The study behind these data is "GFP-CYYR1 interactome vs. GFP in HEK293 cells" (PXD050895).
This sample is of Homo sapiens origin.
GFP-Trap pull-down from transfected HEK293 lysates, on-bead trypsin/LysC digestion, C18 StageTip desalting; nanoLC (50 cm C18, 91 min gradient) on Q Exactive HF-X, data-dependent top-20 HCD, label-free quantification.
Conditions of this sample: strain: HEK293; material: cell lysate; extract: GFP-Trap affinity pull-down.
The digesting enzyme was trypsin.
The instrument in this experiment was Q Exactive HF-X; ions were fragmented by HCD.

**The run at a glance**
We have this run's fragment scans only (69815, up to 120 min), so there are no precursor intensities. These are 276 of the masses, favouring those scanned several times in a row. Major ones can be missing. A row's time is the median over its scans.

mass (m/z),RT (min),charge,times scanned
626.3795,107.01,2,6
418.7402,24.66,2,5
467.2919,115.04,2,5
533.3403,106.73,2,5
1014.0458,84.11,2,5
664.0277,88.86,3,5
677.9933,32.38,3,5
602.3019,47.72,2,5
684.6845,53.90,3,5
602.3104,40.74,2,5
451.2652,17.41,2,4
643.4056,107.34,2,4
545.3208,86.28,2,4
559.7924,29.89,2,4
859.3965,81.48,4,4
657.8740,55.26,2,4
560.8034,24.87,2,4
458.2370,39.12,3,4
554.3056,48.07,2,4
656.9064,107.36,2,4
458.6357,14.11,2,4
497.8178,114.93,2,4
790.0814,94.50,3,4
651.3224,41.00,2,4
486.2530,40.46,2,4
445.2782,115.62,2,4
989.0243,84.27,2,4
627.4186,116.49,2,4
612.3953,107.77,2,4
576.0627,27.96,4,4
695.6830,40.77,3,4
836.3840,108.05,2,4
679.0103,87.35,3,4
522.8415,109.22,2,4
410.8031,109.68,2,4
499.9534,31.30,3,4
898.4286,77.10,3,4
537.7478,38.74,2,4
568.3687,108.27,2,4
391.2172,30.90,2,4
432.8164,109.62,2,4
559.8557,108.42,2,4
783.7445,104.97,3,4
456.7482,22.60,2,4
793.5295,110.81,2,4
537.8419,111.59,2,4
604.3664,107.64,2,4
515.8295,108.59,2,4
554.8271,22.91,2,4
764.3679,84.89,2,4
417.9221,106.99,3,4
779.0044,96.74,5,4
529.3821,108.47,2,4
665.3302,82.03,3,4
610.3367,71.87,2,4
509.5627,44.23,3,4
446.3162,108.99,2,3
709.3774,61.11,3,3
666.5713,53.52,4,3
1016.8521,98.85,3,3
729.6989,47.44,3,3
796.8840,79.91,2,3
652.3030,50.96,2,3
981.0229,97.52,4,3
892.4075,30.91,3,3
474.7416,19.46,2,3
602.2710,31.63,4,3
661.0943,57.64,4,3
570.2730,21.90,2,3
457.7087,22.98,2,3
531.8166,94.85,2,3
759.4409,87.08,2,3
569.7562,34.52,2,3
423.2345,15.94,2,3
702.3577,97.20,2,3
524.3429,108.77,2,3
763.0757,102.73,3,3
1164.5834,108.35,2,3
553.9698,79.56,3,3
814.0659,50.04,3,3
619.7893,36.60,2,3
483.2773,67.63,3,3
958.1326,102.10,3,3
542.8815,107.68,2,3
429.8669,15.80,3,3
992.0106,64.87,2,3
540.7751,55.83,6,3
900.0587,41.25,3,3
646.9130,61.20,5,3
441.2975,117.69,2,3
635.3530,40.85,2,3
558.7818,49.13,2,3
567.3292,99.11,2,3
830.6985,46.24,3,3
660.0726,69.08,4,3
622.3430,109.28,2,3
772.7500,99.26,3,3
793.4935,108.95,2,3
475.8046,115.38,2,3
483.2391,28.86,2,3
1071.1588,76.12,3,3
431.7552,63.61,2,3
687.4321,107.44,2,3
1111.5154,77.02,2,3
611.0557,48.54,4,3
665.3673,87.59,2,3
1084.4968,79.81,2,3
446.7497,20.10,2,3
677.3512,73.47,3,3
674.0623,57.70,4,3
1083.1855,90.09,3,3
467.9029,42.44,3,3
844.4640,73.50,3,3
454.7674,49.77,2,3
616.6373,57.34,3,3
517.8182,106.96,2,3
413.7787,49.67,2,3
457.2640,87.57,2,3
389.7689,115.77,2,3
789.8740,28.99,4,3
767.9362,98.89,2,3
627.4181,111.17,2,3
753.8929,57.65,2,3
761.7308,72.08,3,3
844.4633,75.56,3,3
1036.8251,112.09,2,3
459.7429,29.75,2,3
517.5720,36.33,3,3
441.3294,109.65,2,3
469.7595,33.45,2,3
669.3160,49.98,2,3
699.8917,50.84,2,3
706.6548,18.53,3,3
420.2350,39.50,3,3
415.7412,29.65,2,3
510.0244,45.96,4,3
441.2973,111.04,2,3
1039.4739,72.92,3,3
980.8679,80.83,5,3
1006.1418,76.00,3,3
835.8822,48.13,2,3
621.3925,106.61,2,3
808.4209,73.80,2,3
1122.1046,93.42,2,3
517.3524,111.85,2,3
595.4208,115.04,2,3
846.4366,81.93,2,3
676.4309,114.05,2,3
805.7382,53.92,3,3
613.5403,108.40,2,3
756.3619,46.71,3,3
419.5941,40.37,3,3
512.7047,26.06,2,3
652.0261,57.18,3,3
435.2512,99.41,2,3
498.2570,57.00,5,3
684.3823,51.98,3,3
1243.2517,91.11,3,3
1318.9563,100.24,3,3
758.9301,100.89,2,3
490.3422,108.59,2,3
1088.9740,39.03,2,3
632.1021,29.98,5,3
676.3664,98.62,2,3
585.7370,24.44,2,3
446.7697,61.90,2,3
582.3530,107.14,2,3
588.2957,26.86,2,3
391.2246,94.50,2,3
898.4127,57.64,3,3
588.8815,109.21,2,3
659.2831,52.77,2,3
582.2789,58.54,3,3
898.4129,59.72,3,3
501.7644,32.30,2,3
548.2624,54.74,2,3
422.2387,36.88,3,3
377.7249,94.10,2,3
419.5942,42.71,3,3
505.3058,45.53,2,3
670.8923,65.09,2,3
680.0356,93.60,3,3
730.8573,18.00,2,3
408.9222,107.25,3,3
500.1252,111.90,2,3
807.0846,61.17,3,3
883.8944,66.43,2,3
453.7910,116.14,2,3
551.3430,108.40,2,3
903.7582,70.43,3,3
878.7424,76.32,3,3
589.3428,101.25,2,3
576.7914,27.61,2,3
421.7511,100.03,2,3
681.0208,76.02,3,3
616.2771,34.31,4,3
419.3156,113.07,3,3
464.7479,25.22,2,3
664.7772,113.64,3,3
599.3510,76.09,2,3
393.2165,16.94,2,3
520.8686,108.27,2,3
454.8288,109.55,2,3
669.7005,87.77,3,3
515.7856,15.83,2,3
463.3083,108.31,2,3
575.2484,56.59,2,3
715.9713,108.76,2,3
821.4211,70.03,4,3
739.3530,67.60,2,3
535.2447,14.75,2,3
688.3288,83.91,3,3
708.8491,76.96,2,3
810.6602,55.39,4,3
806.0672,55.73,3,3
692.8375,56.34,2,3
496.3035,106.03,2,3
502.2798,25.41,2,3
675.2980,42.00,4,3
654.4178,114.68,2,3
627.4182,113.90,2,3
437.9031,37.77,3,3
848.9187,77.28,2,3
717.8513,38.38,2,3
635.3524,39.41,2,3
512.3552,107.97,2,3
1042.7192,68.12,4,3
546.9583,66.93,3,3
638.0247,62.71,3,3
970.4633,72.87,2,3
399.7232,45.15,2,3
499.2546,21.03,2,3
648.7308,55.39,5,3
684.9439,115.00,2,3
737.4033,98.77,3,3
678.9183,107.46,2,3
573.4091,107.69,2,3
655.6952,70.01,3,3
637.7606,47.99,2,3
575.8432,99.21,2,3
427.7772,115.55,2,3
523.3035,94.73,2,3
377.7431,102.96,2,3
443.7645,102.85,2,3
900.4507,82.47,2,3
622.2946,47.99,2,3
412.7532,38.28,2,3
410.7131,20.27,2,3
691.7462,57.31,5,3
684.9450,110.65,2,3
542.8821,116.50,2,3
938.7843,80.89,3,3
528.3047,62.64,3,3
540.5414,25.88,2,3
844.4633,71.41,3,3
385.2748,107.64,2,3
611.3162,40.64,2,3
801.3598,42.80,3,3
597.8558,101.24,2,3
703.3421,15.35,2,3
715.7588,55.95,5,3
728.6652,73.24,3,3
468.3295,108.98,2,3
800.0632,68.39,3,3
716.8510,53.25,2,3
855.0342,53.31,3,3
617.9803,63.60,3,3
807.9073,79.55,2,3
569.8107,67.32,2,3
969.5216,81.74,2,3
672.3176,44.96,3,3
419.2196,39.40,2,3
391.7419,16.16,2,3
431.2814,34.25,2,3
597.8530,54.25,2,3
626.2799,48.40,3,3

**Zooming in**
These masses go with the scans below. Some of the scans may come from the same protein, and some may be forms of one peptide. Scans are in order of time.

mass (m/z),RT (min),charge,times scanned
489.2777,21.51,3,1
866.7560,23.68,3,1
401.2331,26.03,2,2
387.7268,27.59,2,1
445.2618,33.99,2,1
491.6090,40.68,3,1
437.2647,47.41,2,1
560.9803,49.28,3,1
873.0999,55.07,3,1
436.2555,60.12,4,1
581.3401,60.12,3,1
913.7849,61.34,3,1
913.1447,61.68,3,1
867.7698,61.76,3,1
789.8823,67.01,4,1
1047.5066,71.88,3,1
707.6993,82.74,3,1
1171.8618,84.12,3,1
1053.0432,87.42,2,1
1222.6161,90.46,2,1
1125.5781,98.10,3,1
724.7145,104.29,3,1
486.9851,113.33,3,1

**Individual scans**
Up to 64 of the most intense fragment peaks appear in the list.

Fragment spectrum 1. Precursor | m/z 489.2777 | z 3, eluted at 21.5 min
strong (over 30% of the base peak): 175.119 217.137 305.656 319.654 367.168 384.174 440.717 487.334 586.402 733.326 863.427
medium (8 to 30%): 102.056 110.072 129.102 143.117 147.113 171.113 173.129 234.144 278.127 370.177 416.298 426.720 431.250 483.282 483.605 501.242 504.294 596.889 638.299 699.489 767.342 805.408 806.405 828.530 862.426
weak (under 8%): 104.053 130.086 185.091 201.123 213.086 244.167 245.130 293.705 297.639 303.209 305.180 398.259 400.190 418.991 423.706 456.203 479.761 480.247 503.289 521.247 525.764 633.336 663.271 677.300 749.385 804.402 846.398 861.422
Hits:
- NRETHEIVALKR (near certain)
Annotation: y1 (175.119) | y3 (416.298) | y4 (487.334) | y5 (586.402) | y5^2 (293.705) | y6 (699.489) | y7 (828.530) | b3 (400.190) | b4 (501.242) | b5 (638.299) | b5^2 (319.654) | b6 (767.342) | b6^2 (384.174) | b7^2 (440.717) | b9^2 (525.764) | parent-NH3^3 (483.605) | VA-CO internal (143.117) | VA internal (171.113) | immonium E (102.056) | immonium H (110.072)

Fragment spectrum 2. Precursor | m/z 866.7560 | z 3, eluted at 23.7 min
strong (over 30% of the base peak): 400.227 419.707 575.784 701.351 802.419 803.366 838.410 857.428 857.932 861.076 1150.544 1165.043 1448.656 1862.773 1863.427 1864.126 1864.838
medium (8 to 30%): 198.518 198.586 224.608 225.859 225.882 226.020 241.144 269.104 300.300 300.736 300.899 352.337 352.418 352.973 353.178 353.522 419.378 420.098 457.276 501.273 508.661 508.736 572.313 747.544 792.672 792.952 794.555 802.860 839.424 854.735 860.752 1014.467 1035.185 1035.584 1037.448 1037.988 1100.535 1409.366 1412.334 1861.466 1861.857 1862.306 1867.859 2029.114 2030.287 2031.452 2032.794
Hits:
- ALRVQQSSESSTSSPSQHEATPGAR (very likely)
Annotation: y4 (400.227) | y5 (501.273) | y6 (572.313) | y7 (701.351) | y8 (838.410) | y8^2 (419.707) | y11 (1150.544) | y11^2 (575.784) | parent-H2O^3 (860.752) | parent-NH3^3 (861.076)

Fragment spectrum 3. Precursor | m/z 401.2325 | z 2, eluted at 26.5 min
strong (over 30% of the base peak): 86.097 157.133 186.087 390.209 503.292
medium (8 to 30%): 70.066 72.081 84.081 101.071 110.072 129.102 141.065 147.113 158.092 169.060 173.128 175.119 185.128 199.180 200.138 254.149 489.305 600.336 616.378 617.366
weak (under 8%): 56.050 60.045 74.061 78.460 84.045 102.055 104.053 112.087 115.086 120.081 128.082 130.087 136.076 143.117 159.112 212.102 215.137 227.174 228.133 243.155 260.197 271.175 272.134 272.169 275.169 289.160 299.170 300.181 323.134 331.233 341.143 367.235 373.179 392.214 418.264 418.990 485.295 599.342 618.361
Hits:
- ANILTNR (near certain)
Annotation: y1 (175.119) | y2 (289.160) | y3 (390.209) | y4 (503.292) | y5 (616.378) | b2 (186.087) | b3 (299.170) | y2-NH3 (272.134) | y3-NH3 (373.179) | y5-NH3^2 (300.181) | b2-NH3 (169.060) | a2 (158.092) | a3 (271.175) | IL-CO internal (199.180) | NI-CO internal (200.138) | LT internal (215.137) | IL internal (227.174) | NI internal (228.133) | immonium T (74.061) | immonium L/I (86.097) | immonium R-NH3 (112.087)

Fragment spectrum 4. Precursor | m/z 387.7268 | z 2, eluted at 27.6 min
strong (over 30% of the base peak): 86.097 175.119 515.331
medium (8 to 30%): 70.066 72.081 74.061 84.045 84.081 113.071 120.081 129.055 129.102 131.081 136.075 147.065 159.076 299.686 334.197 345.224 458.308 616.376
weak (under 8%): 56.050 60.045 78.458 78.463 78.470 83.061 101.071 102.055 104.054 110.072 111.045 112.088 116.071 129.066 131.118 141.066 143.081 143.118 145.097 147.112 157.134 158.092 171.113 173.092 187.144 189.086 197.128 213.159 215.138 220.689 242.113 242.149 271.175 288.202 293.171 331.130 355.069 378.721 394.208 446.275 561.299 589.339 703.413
Hits:
- ASTGLGIR (near certain)
Annotation: y1 (175.119) | y2 (288.202) | y3 (345.224) | y4 (458.308) | y5 (515.331) | y6 (616.376) | y7 (703.413) | b2 (159.076) | y1-NH3 (158.092) | y2-NH3 (271.175) | y6-H2O^2 (299.686) | b2-H2O (141.066) | b3-H2O (242.113) | a2 (131.081) | parent-H2O^2 (378.721) | GL-CO internal (143.118) | GL internal (171.113) | ST internal (189.086) | immonium S (60.045) | immonium T (74.061) | immonium L/I (86.097) | immonium R-NH3 (112.088)

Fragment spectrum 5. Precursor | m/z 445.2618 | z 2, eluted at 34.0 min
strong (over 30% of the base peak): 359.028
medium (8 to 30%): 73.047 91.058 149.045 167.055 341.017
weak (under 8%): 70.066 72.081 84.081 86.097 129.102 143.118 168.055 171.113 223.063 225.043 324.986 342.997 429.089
Hits:
- AVVAALM(+15.99)KA (toss-up)
Annotation: b2 (171.113) | a2 (143.118) | immonium V (72.081) | immonium K-NH3 (84.081) | immonium L/I (86.097)

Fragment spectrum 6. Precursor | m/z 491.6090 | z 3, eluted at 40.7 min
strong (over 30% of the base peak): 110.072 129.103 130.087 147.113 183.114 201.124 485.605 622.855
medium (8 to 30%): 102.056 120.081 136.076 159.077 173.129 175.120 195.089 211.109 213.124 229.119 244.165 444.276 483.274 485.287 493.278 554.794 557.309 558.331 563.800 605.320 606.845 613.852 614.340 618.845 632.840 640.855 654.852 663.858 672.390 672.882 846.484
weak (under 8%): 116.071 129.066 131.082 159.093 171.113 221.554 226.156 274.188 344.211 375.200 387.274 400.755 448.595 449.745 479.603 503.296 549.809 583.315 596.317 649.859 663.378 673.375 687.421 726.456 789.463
Hits:
- EVELDRLRDTVK (near certain)
Annotation: y1 (147.113) | y7^2 (444.276) | y9^2 (558.331) | y10^2 (622.855) | y11^2 (672.390) | y11^3 (448.595) | b2 (229.119) | b9^2 (563.800) | b11^2 (663.858) | y1-H2O (129.103) | y1-NH3 (130.087) | y8-NH3^2 (493.278) | y10-H2O^2 (613.852) | y10-NH3^2 (614.340) | y11-H2O^2 (663.378) | b2-H2O (211.109) | b9-H2O^2 (554.794) | b10-H2O^2 (605.320) | b11-H2O^2 (654.852) | a1 (102.056) | a2 (201.124) | parent-H2O^3 (485.605)

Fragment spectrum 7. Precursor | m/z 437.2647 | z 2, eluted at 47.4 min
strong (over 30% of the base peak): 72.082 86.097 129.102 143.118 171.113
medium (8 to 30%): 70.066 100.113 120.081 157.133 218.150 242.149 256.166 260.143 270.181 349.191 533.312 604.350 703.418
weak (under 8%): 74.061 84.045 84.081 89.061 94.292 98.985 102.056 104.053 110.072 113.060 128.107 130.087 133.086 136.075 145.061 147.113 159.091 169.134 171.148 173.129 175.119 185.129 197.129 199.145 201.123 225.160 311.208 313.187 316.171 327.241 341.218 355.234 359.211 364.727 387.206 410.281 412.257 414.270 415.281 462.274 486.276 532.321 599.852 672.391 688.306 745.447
Hits:
- AVVAALMKA (near certain)
Annotation: y2 (218.150) | y3 (349.191) | y4 (462.274) | y5 (533.312) | y6 (604.350) | y7 (703.418) | b2 (171.113) | b3 (270.181) | b4 (341.218) | b5 (412.257) | y2-NH3 (201.123) | a2 (143.118) | AL-CO internal (157.133) | VV-CO internal (171.148) | AL internal (185.129) | VV internal (199.145) | VAA internal (242.149) | AAL internal (256.166) | MK internal (260.143) | ALM internal (316.171) | VAAL internal (355.234) | AALM internal (387.206) | immonium V (72.082) | immonium K-NH3 (84.081) | immonium L/I (86.097) | immonium M (104.053)

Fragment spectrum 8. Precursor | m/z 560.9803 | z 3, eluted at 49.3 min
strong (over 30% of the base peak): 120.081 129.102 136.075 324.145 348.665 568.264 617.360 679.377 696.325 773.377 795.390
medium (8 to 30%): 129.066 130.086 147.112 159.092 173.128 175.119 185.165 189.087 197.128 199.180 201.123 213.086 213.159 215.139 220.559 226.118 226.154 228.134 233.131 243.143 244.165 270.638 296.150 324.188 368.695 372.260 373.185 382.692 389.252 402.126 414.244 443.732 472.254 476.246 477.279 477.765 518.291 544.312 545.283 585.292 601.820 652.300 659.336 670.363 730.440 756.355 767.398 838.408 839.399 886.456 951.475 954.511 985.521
Hits:
- (-17.03)-QLVEDRNLLVENKK (near certain)
Annotation: y1 (147.112) | y3 (389.252) | y4 (518.291) | y5 (617.360) | y6 (730.440) | y11^2 (679.377) | b3 (324.188) | b5 (568.264) | b7 (838.408) | b8 (951.475) | b8^2 (476.246) | y1-H2O (129.102) | y1-NH3 (130.086) | y11-H2O^2 (670.363) | a2 (197.128)

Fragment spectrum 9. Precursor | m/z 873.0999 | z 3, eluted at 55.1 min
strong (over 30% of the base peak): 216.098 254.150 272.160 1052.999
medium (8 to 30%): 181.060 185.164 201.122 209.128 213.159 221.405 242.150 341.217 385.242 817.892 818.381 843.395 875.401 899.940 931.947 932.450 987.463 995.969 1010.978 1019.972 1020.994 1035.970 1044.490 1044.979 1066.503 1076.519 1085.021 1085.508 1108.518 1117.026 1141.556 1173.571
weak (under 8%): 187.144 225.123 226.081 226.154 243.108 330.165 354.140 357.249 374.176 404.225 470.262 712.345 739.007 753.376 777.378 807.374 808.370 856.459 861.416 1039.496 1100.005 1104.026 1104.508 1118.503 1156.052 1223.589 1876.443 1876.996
Hits:
- ATVLQNQLDESQQERNDLM(+15.99)QLK (very likely)
Annotation: y12^2 (753.376) | y13^2 (817.892) | y14^2 (875.401) | y15^2 (931.947) | y16^2 (995.969) | y17^2 (1052.999) | y18^2 (1117.026) | y19^2 (1173.571) | b3 (272.160) | b4 (385.242) | y16-NH3^2 (987.463) | y17-CH4SO^2 (1020.994) | y17-NH3^2 (1044.490) | y18-CH4SO^2 (1085.021) | y18-NH3^2 (1108.518) | b3-H2O (254.150) | a4 (357.249) | VL-CO internal (185.164) | TV internal (201.122) | VL internal (213.159) | SQ internal (216.098) | LQ internal (242.150) | QN internal (243.108) | VLQ internal (341.217) | y15^2 isotope (932.450)

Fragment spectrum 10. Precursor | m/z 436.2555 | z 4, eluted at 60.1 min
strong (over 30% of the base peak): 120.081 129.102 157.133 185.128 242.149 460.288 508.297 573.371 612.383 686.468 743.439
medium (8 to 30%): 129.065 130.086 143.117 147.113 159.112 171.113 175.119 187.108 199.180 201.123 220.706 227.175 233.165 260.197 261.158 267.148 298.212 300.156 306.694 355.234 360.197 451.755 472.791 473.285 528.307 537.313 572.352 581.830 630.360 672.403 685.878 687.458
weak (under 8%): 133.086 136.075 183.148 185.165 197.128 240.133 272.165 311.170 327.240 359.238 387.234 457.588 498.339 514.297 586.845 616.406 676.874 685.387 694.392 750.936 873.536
Hits:
- AGLLQSVEAEKDKILK (near certain)
Annotation: y1 (147.113) | y2 (260.197) | y5 (616.406) | y7 (873.536) | y8^2 (472.791) | y9^2 (537.313) | y10^2 (586.845) | y11^2 (630.360) | y12^2 (694.392) | y13^2 (750.936) | b2 (129.065) | b3 (242.149) | b4 (355.234) | y1-H2O (129.102) | y1-NH3 (130.086) | y9-H2O^2 (528.307) | y12-H2O^2 (685.387) | y12-NH3^2 (685.878) | a4 (327.240) | VEA internal (300.156)

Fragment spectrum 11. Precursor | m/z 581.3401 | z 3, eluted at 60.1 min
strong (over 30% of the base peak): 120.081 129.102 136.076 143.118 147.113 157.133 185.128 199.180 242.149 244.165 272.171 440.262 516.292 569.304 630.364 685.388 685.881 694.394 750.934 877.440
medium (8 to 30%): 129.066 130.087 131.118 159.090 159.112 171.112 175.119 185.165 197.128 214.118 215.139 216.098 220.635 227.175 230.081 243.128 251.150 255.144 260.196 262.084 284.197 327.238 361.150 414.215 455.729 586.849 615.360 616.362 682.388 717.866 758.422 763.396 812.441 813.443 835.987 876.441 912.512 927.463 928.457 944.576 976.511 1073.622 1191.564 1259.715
The same neutral mass as scan 10, at another charge and at about the same time. Shared peaks include that scan's b2, b3, y1, y2, y10^2, y11^2, y12^2 and y13^2.
Hits:
- AGLLQSVEAEKDKILK (near certain)
Annotation: y1 (147.113) | y2 (260.196) | y8 (944.576) | y9 (1073.622) | y10^2 (586.849) | y11 (1259.715) | y11^2 (630.364) | y12^2 (694.394) | y13^2 (750.934) | y15^2 (835.987) | b2 (129.066) | b3 (242.149) | y1-H2O (129.102) | y1-NH3 (130.087) | y12-H2O^2 (685.388) | y12-NH3^2 (685.881) | GLL internal (284.197)
Further peaks fit a co-eluting peptide: IHYLDTTTLIEPAPR/3 at m/z 580.65, with y1 (175.119) | b2 (251.150) | y2 (272.171) | b3 (414.215) | y4 (440.262) | y5 (569.304) | y6 (682.388)

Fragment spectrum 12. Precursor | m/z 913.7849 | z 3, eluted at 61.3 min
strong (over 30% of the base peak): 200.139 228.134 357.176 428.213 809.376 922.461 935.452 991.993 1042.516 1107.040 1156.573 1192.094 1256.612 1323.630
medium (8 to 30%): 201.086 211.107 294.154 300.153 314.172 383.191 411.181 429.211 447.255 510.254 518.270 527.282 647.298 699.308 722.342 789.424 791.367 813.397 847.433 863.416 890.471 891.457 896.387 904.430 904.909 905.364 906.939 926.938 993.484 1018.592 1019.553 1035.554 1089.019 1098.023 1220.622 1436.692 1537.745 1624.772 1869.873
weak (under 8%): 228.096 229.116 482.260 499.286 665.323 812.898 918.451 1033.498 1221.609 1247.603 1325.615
Hits:
- NLEAVETLGSTSTICSDKTGTLTQNR (near certain)
Annotation: y4 (518.270) | y7 (789.424) | y8 (890.471) | y11 (1220.622) | y12 (1323.630) | y15^2 (812.898) | y16^2 (863.416) | y17^2 (906.939) | y18^2 (935.452) | y19^2 (991.993) | y20^2 (1042.516) | y21^2 (1107.040) | y22^2 (1156.573) | y23^2 (1192.094) | y24^2 (1256.612) | b2 (228.134) | b3 (357.176) | b4 (428.213) | b5 (527.282) | y18-NH3^2 (926.938) | y21-H2O^2 (1098.023) | y24-H2O^2 (1247.603) | b2-NH3 (211.107) | b5-NH3 (510.254) | a2 (200.139) | a5 (499.286) | EA internal (201.086) | VE internal (229.116) | EAV internal (300.153) | LEA internal (314.172) | y15^2 isotope (813.397)

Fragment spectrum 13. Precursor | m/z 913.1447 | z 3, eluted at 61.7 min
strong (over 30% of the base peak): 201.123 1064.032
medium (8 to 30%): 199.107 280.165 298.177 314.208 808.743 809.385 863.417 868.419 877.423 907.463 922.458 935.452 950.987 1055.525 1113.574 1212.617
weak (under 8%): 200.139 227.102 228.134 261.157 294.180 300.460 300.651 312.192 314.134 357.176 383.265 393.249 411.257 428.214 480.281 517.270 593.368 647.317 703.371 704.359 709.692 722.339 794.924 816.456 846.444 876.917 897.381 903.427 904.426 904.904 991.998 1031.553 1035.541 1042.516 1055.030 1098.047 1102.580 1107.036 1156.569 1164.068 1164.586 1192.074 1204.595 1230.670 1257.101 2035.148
Hits:
- TVLPTVPESPEEEVKASQLSVQQNK (near certain)
Annotation: y2 (261.157) | y4 (517.270) | y6 (703.371) | y7 (816.456) | y9 (1031.553) | y10 (1102.580) | y11 (1230.670) | y16^2 (907.463) | y17^2 (950.987) | y19^2 (1064.032) | y20^2 (1113.574) | y21^2 (1164.068) | y22^2 (1212.617) | y22^3 (808.743) | y23^3 (846.444) | b2 (201.123) | b3 (314.208) | b4 (411.257) | y19-H2O^2 (1055.030) | y19-NH3^2 (1055.525) | b4-H2O (393.249) | b6-H2O (593.368) | a4 (383.265) | PT internal (199.107) | KA internal (200.139) | PE internal (227.102) | VQ internal (228.134) | PTV-H2O internal (280.165) | LPT-H2O internal (294.180) | PTV internal (298.177) | LPT internal (312.192) | PES internal (314.134)

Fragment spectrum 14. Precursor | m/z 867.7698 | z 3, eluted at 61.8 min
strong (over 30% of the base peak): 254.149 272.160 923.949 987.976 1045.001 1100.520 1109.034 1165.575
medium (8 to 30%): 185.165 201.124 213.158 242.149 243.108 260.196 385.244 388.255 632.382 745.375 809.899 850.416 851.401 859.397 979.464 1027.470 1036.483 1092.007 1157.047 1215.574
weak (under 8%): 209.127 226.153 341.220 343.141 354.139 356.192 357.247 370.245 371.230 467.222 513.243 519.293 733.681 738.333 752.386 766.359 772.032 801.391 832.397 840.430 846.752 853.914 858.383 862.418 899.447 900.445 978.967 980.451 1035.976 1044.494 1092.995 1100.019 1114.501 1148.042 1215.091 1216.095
Against scan 9, the neutral mass is about 15.99 Da lighter. The peaks in common include that scan's b3 and b4. Moved by the same mass, divided by the ion's charge: that scan's y12^2 to 745.375, y13^2 to 809.899, y15^2 to 923.949, y16^2 to 987.976, y17^2 to 1045.001.
Hits:
- ATVLQNQLDESQQERNDLMQLK (near certain)
Annotation: y2 (260.196) | y3 (388.255) | y4 (519.293) | y5 (632.382) | y12^2 (745.375) | y13^2 (809.899) | y15^2 (923.949) | y16^2 (987.976) | y17^2 (1045.001) | y18^2 (1109.034) | y19^2 (1165.575) | y20^2 (1215.091) | b3 (272.160) | b4 (385.244) | y3-H2O (370.245) | y3-NH3 (371.230) | y13-NH3^2 (801.391) | y16-H2O^2 (978.967) | y16-NH3^2 (979.464) | y17-NH3^2 (1036.483) | y18-H2O^2 (1100.019) | y18-NH3^2 (1100.520) | y19-NH3^2 (1157.047) | b3-H2O (254.149) | b15-NH3^2 (862.418) | a4 (357.247) | VL-CO internal (185.165) | TV internal (201.124) | VL internal (213.158) | LQ internal (242.149) | QN internal (243.108) | VLQ internal (341.220) | LQN internal (356.192)

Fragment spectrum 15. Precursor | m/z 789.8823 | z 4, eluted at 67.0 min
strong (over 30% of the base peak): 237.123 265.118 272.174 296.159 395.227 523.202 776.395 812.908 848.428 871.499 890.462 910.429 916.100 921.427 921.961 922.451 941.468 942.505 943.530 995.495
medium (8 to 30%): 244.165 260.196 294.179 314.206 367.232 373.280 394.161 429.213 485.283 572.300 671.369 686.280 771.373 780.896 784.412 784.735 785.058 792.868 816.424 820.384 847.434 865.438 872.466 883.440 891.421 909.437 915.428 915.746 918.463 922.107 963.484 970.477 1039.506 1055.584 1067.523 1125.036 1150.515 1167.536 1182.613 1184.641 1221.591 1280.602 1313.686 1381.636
Hits:
- TPPVPDSGSANGSFFAPSRDM(+15.99)YSHYVLLK (very likely)
Annotation: y2 (260.196) | y3 (373.280) | y13^2 (812.908) | y14^2 (848.428) | y15^2 (921.961) | y16^2 (995.495) | y18^2 (1067.523) | y25^2 (1381.636) | y25^3 (921.427) | b3 (296.159) | b4 (395.227) | y14-CH4SO^2 (816.424) | b9-H2O (820.384) | b10-H2O (891.421) | a4 (367.232) | PPV internal (294.179)

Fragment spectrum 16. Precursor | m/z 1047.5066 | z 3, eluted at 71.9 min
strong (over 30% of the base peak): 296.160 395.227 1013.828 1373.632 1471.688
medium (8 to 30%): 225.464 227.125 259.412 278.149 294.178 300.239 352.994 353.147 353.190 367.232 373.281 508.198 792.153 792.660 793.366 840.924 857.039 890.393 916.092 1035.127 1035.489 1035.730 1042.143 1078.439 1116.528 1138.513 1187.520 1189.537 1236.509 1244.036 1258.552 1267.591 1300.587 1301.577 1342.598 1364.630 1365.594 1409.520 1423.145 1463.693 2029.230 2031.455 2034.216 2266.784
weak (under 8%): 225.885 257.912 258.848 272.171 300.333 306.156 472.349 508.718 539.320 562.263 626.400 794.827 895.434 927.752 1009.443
Compared with scan 15, this peptide measures about 16.00 Da lighter. The peaks in common include scan 15's b3, b4 and y3. Shifted by that mass, divided by the ion's charge: that scan's y25^2 to 1373.632.
Hits:
- TPPVPDSGSANGSFFAPSRDMYSHYVLLK (very likely)
Annotation: y3 (373.281) | y4 (472.349) | y19^2 (1116.528) | y23^2 (1267.591) | y25^2 (1373.632) | y26^2 (1423.145) | y27^2 (1471.688) | b3 (296.160) | b4 (395.227) | y25-H2O^2 (1364.630) | b3-H2O (278.149) | a4 (367.232) | PPV internal (294.178)

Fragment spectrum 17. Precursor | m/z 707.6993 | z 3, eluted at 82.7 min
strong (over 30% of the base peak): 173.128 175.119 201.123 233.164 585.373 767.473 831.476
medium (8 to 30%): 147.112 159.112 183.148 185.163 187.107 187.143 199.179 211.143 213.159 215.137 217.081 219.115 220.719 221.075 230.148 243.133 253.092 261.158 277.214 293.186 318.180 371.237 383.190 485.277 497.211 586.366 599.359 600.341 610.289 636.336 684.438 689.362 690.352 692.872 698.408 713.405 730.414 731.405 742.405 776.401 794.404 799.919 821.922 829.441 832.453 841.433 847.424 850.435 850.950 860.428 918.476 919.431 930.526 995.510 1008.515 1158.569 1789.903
Hits:
- FIGAVNNMDQTVM(+15.99)VPSLLR (very likely)
Annotation: y1 (175.119) | y5 (585.373) | y5^2 (293.186) | y6 (684.438) | y7 (831.476) | y8 (930.526) | b2 (261.158) | b3 (318.180) | b8 (847.424) | y7-CH4SO (767.473) | a2 (233.164)

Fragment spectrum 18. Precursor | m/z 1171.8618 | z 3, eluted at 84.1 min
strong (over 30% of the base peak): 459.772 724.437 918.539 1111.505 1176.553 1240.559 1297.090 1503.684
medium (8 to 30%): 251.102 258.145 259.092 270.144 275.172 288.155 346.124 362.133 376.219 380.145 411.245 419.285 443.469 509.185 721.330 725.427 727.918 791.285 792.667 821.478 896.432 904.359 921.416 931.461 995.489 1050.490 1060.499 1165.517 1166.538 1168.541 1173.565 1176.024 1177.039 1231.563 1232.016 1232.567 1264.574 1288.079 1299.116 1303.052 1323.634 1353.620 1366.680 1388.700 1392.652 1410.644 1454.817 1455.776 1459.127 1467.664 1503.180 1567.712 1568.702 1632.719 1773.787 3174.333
Hits:
- YSEEANNLIEECEQAERLGAVDESLSEETQK (near certain)
Annotation: y2 (275.172) | y3 (376.219) | y6 (721.330) | y9 (1050.490) | y10 (1165.517) | y11 (1264.574) | y13 (1392.652) | y17^2 (931.461) | y18^2 (995.489) | y20^2 (1111.505) | y21^2 (1176.024) | y22^2 (1240.559) | y24^2 (1353.620) | y25^2 (1410.644) | y26^2 (1467.664) | y27^2 (1503.180) | y28^2 (1567.712) | b2 (251.102) | b3 (380.145) | b4 (509.185) | b22^2 (1232.567) | b23^2 (1297.090) | y2-NH3 (258.145) | y22-H2O^2 (1231.563) | b3-H2O (362.133) | b7-NH3 (791.285) | b8-NH3 (904.359) | b21-NH3^2 (1166.538) | b23-H2O^2 (1288.079) | EE internal (259.092) | SLS-H2O internal (270.144) | SLS internal (288.155) | SEE internal (346.124) | y27^2 isotope (1503.684)

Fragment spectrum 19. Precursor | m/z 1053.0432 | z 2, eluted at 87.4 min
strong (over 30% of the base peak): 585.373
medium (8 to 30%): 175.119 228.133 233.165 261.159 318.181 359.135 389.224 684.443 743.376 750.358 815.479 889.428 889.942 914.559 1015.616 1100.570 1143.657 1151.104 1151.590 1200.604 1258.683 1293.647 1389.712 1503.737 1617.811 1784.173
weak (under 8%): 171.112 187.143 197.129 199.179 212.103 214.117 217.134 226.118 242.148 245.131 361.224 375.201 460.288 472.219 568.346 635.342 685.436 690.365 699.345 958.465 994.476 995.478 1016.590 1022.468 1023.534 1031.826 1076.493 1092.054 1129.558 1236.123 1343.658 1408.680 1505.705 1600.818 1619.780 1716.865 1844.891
Compared with scan 17, the neutral mass is about 16.00 Da lighter. Recurring here: scan 17's b2, b3, y1, y5 and y6. Moved by the same mass: scan 17's y7 to 815.479.
Hits:
- FIGAVNNMDQTVMVPSLLR (near certain)
Annotation: y1 (175.119) | y5 (585.373) | y6 (684.443) | y7 (815.479) | y8 (914.559) | y9 (1015.616) | y10 (1143.657) | y11 (1258.683) | y12 (1389.712) | y13 (1503.737) | y14 (1617.811) | y15 (1716.865) | b2 (261.159) | b3 (318.181) | b4 (389.224) | y5-NH3 (568.346) | y13-H2O^2 (743.376) | b7-NH3 (699.345) | a2 (233.165) | a4 (361.224) | IG internal (171.112) | VP internal (197.129) | VN internal (214.117) | GAV internal (228.133) | IGA internal (242.148)

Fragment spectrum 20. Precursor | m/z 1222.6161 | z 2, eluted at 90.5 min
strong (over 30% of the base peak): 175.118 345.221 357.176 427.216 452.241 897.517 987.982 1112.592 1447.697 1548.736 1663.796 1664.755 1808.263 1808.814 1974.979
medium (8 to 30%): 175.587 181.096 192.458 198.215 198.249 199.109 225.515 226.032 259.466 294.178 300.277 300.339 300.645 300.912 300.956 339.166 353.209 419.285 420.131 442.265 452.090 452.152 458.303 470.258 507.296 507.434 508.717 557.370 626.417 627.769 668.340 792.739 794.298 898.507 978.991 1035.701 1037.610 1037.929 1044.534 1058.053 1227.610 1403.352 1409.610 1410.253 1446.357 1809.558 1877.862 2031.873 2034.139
Hits:
- AGLDLPTIDTGYDSQPQDVLGIR (near certain)
Annotation: y1 (175.118) | y3 (345.221) | y4 (458.303) | y5 (557.370) | y8 (897.517) | y10 (1112.592) | y11 (1227.610) | y13 (1447.697) | y14 (1548.736) | y15 (1663.796) | y18 (1974.979) | y18^2 (987.982) | y19^2 (1044.534) | b4 (357.176) | b5 (470.258) | y18-H2O^2 (978.991) | b4-H2O (339.166) | b5-H2O (452.241) | a5 (442.265) | DLPT internal (427.216)

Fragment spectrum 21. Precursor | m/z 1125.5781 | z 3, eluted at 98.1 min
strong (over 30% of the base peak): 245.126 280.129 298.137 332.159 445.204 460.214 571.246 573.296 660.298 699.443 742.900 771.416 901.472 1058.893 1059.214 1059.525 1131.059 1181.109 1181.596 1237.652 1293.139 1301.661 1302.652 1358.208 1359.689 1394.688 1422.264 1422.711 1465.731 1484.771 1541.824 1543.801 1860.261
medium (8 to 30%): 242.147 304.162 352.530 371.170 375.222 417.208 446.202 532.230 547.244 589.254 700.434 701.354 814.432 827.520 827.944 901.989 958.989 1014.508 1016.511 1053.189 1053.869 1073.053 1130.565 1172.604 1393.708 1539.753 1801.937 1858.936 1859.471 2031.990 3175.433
Hits:
- (+42.01)-ASPFSGALQLTDLDDFIGPSQECIKPVKVEK (near certain)
Annotation: y3 (375.222) | y6 (699.443) | y7 (827.520) | y13 (1484.771) | y13^2 (742.900) | y14 (1541.824) | y14^2 (771.416) | y15^2 (827.944) | y16 (1801.937) | y16^2 (901.472) | y17^2 (958.989) | y18 (2031.990) | y18^2 (1016.511) | y19^2 (1073.053) | y20^2 (1130.565) | y21^2 (1181.109) | y22^2 (1237.652) | y23^2 (1301.661) | y24^2 (1358.208) | y25^2 (1393.708) | y26^2 (1422.264) | y27^2 (1465.731) | b3 (298.137) | b4 (445.204) | b5 (532.230) | b6 (589.254) | b7 (660.298) | b10 (1014.508) | y21-NH3^2 (1172.604) | y23-NH3^2 (1293.139) | b3-H2O (280.129) | b6-H2O (571.246) | a4 (417.208) | LQ internal (242.147) | PF internal (245.126) | SPF internal (332.159) | PFSGA internal (460.214) | PFSGAL internal (573.296) | y20^2 isotope (1131.059)

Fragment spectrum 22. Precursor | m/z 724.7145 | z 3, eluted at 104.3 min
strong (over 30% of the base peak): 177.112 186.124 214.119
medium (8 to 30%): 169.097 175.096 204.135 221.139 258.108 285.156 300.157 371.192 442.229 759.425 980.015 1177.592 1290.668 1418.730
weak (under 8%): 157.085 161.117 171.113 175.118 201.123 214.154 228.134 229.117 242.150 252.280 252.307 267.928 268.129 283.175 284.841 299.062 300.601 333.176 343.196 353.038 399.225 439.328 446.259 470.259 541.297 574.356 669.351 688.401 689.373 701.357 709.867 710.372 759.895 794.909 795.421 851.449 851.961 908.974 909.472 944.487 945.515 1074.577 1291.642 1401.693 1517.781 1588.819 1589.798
Hits:
- NVAADIAVQLCESVANKLEGK (near certain)
Annotation: y2 (204.135) | y3 (333.176) | y4 (446.259) | y5 (574.356) | y6 (688.401) | y7 (759.425) | y10 (1074.577) | y11 (1177.592) | y12 (1290.668) | y13 (1418.730) | y13^2 (709.867) | y14 (1517.781) | y15 (1588.819) | y15^2 (794.909) | y16^2 (851.449) | y17^2 (908.974) | y18^2 (944.487) | y19^2 (980.015) | b2 (214.119) | b3 (285.156) | y13-NH3 (1401.693) | y13-NH3^2 (701.357) | b3-NH3 (268.129) | a2 (186.124) | VA internal (171.113) | DI-CO internal (201.123) | QL-CO internal (214.154) | VQ internal (228.134) | DI internal (229.117) | QL internal (242.150) | AAD internal (258.108) | ADI internal (300.157) | AADI internal (371.192) | DIAV internal (399.225) | y13^2 isotope (710.372) | y17^2 isotope (909.472)

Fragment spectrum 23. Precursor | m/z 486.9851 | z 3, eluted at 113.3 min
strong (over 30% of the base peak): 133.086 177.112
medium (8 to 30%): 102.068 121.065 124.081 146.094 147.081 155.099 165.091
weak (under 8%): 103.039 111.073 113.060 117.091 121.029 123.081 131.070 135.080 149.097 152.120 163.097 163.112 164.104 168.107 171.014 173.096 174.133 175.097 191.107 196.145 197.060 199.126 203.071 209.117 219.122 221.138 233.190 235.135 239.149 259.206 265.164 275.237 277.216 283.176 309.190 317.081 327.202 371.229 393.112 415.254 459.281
Hits: none found

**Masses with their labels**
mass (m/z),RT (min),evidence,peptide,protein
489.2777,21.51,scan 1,NRETHEIVALKR,CDK5
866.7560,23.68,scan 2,ALRVQQSSESSTSSPSQHEATPGAR,ZC3H11A (or a close relative)
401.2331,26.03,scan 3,ANILTNR,MID1IP1
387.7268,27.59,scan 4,ASTGLGIR,CIAO3
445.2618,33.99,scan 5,AVVAALM(+15.99)KA (uncertain),"SRPRA, if the peptide is right"
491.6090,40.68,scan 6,EVELDRLRDTVK,CALCOCO1
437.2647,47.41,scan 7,AVVAALMKA,SRPRA
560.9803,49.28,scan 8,(-17.03)-QLVEDRNLLVENKK,PRPF18
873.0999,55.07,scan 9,ATVLQNQLDESQQERNDLM(+15.99)QLK,CALCOCO1
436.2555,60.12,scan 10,AGLLQSVEAEKDKILK,CALCOCO1
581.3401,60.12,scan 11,AGLLQSVEAEKDKILK,CALCOCO1
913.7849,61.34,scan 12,NLEAVETLGSTSTICSDKTGTLTQNR,ATP1A1 (or a close relative)
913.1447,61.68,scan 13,TVLPTVPESPEEEVKASQLSVQQNK,ZC3H11A
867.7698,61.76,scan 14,ATVLQNQLDESQQERNDLMQLK,CALCOCO1
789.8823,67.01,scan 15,TPPVPDSGSANGSFFAPSRDM(+15.99)YSHYVLLK,MID1IP1
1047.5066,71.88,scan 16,TPPVPDSGSANGSFFAPSRDMYSHYVLLK,MID1IP1
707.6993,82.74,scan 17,FIGAVNNMDQTVM(+15.99)VPSLLR,MID1IP1
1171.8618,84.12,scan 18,YSEEANNLIEECEQAERLGAVDESLSEETQK,ERO1A
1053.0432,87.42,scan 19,FIGAVNNMDQTVMVPSLLR,MID1IP1
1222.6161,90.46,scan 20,AGLDLPTIDTGYDSQPQDVLGIR,TRAF3IP2
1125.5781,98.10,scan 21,(+42.01)-ASPFSGALQLTDLDDFIGPSQECIKPVKVEK,CIAO3
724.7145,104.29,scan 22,NVAADIAVQLCESVANKLEGK,SRPRA
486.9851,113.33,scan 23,not assigned,-

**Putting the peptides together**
- Scans 2 and 13: 2 peptides of Zinc finger CCCH domain-containing protein 11A (ZC3H11A, O75152). These scans cover residues 100-124 and 482-506 of its 810 residues. 1 of the peptides could also come from a close relative.
- Scans 3, 15, 16, 17 and 19: 3 peptides of Mid1-interacting protein 1 (MID1IP1, Q9NPA3). These scans cover residues 21-39, 67-95 and 165-171 of its 183 residues.
- Scans 4 and 21: 2 peptides of Cytosolic iron-sulfur assembly component 3 (CIAO3, Q9H6Q4). These scans cover residues 2-32 and 468-475 of its 476 residues.
- Scans 6, 9, 10, 11 and 14: 3 peptides of Calcium-binding and coiled-coil domain-containing protein 1 (CALCOCO1, Q9P1Z2). These scans cover residues 146-167, 248-259 and 413-428 of its 691 residues.
- Scans 7 and 22: 2 peptides of Signal recognition particle receptor subunit alpha (SRPRA, P08240). These scans cover residues 353-373 and 630-638 of its 638 residues. Scan 5 may belong here too.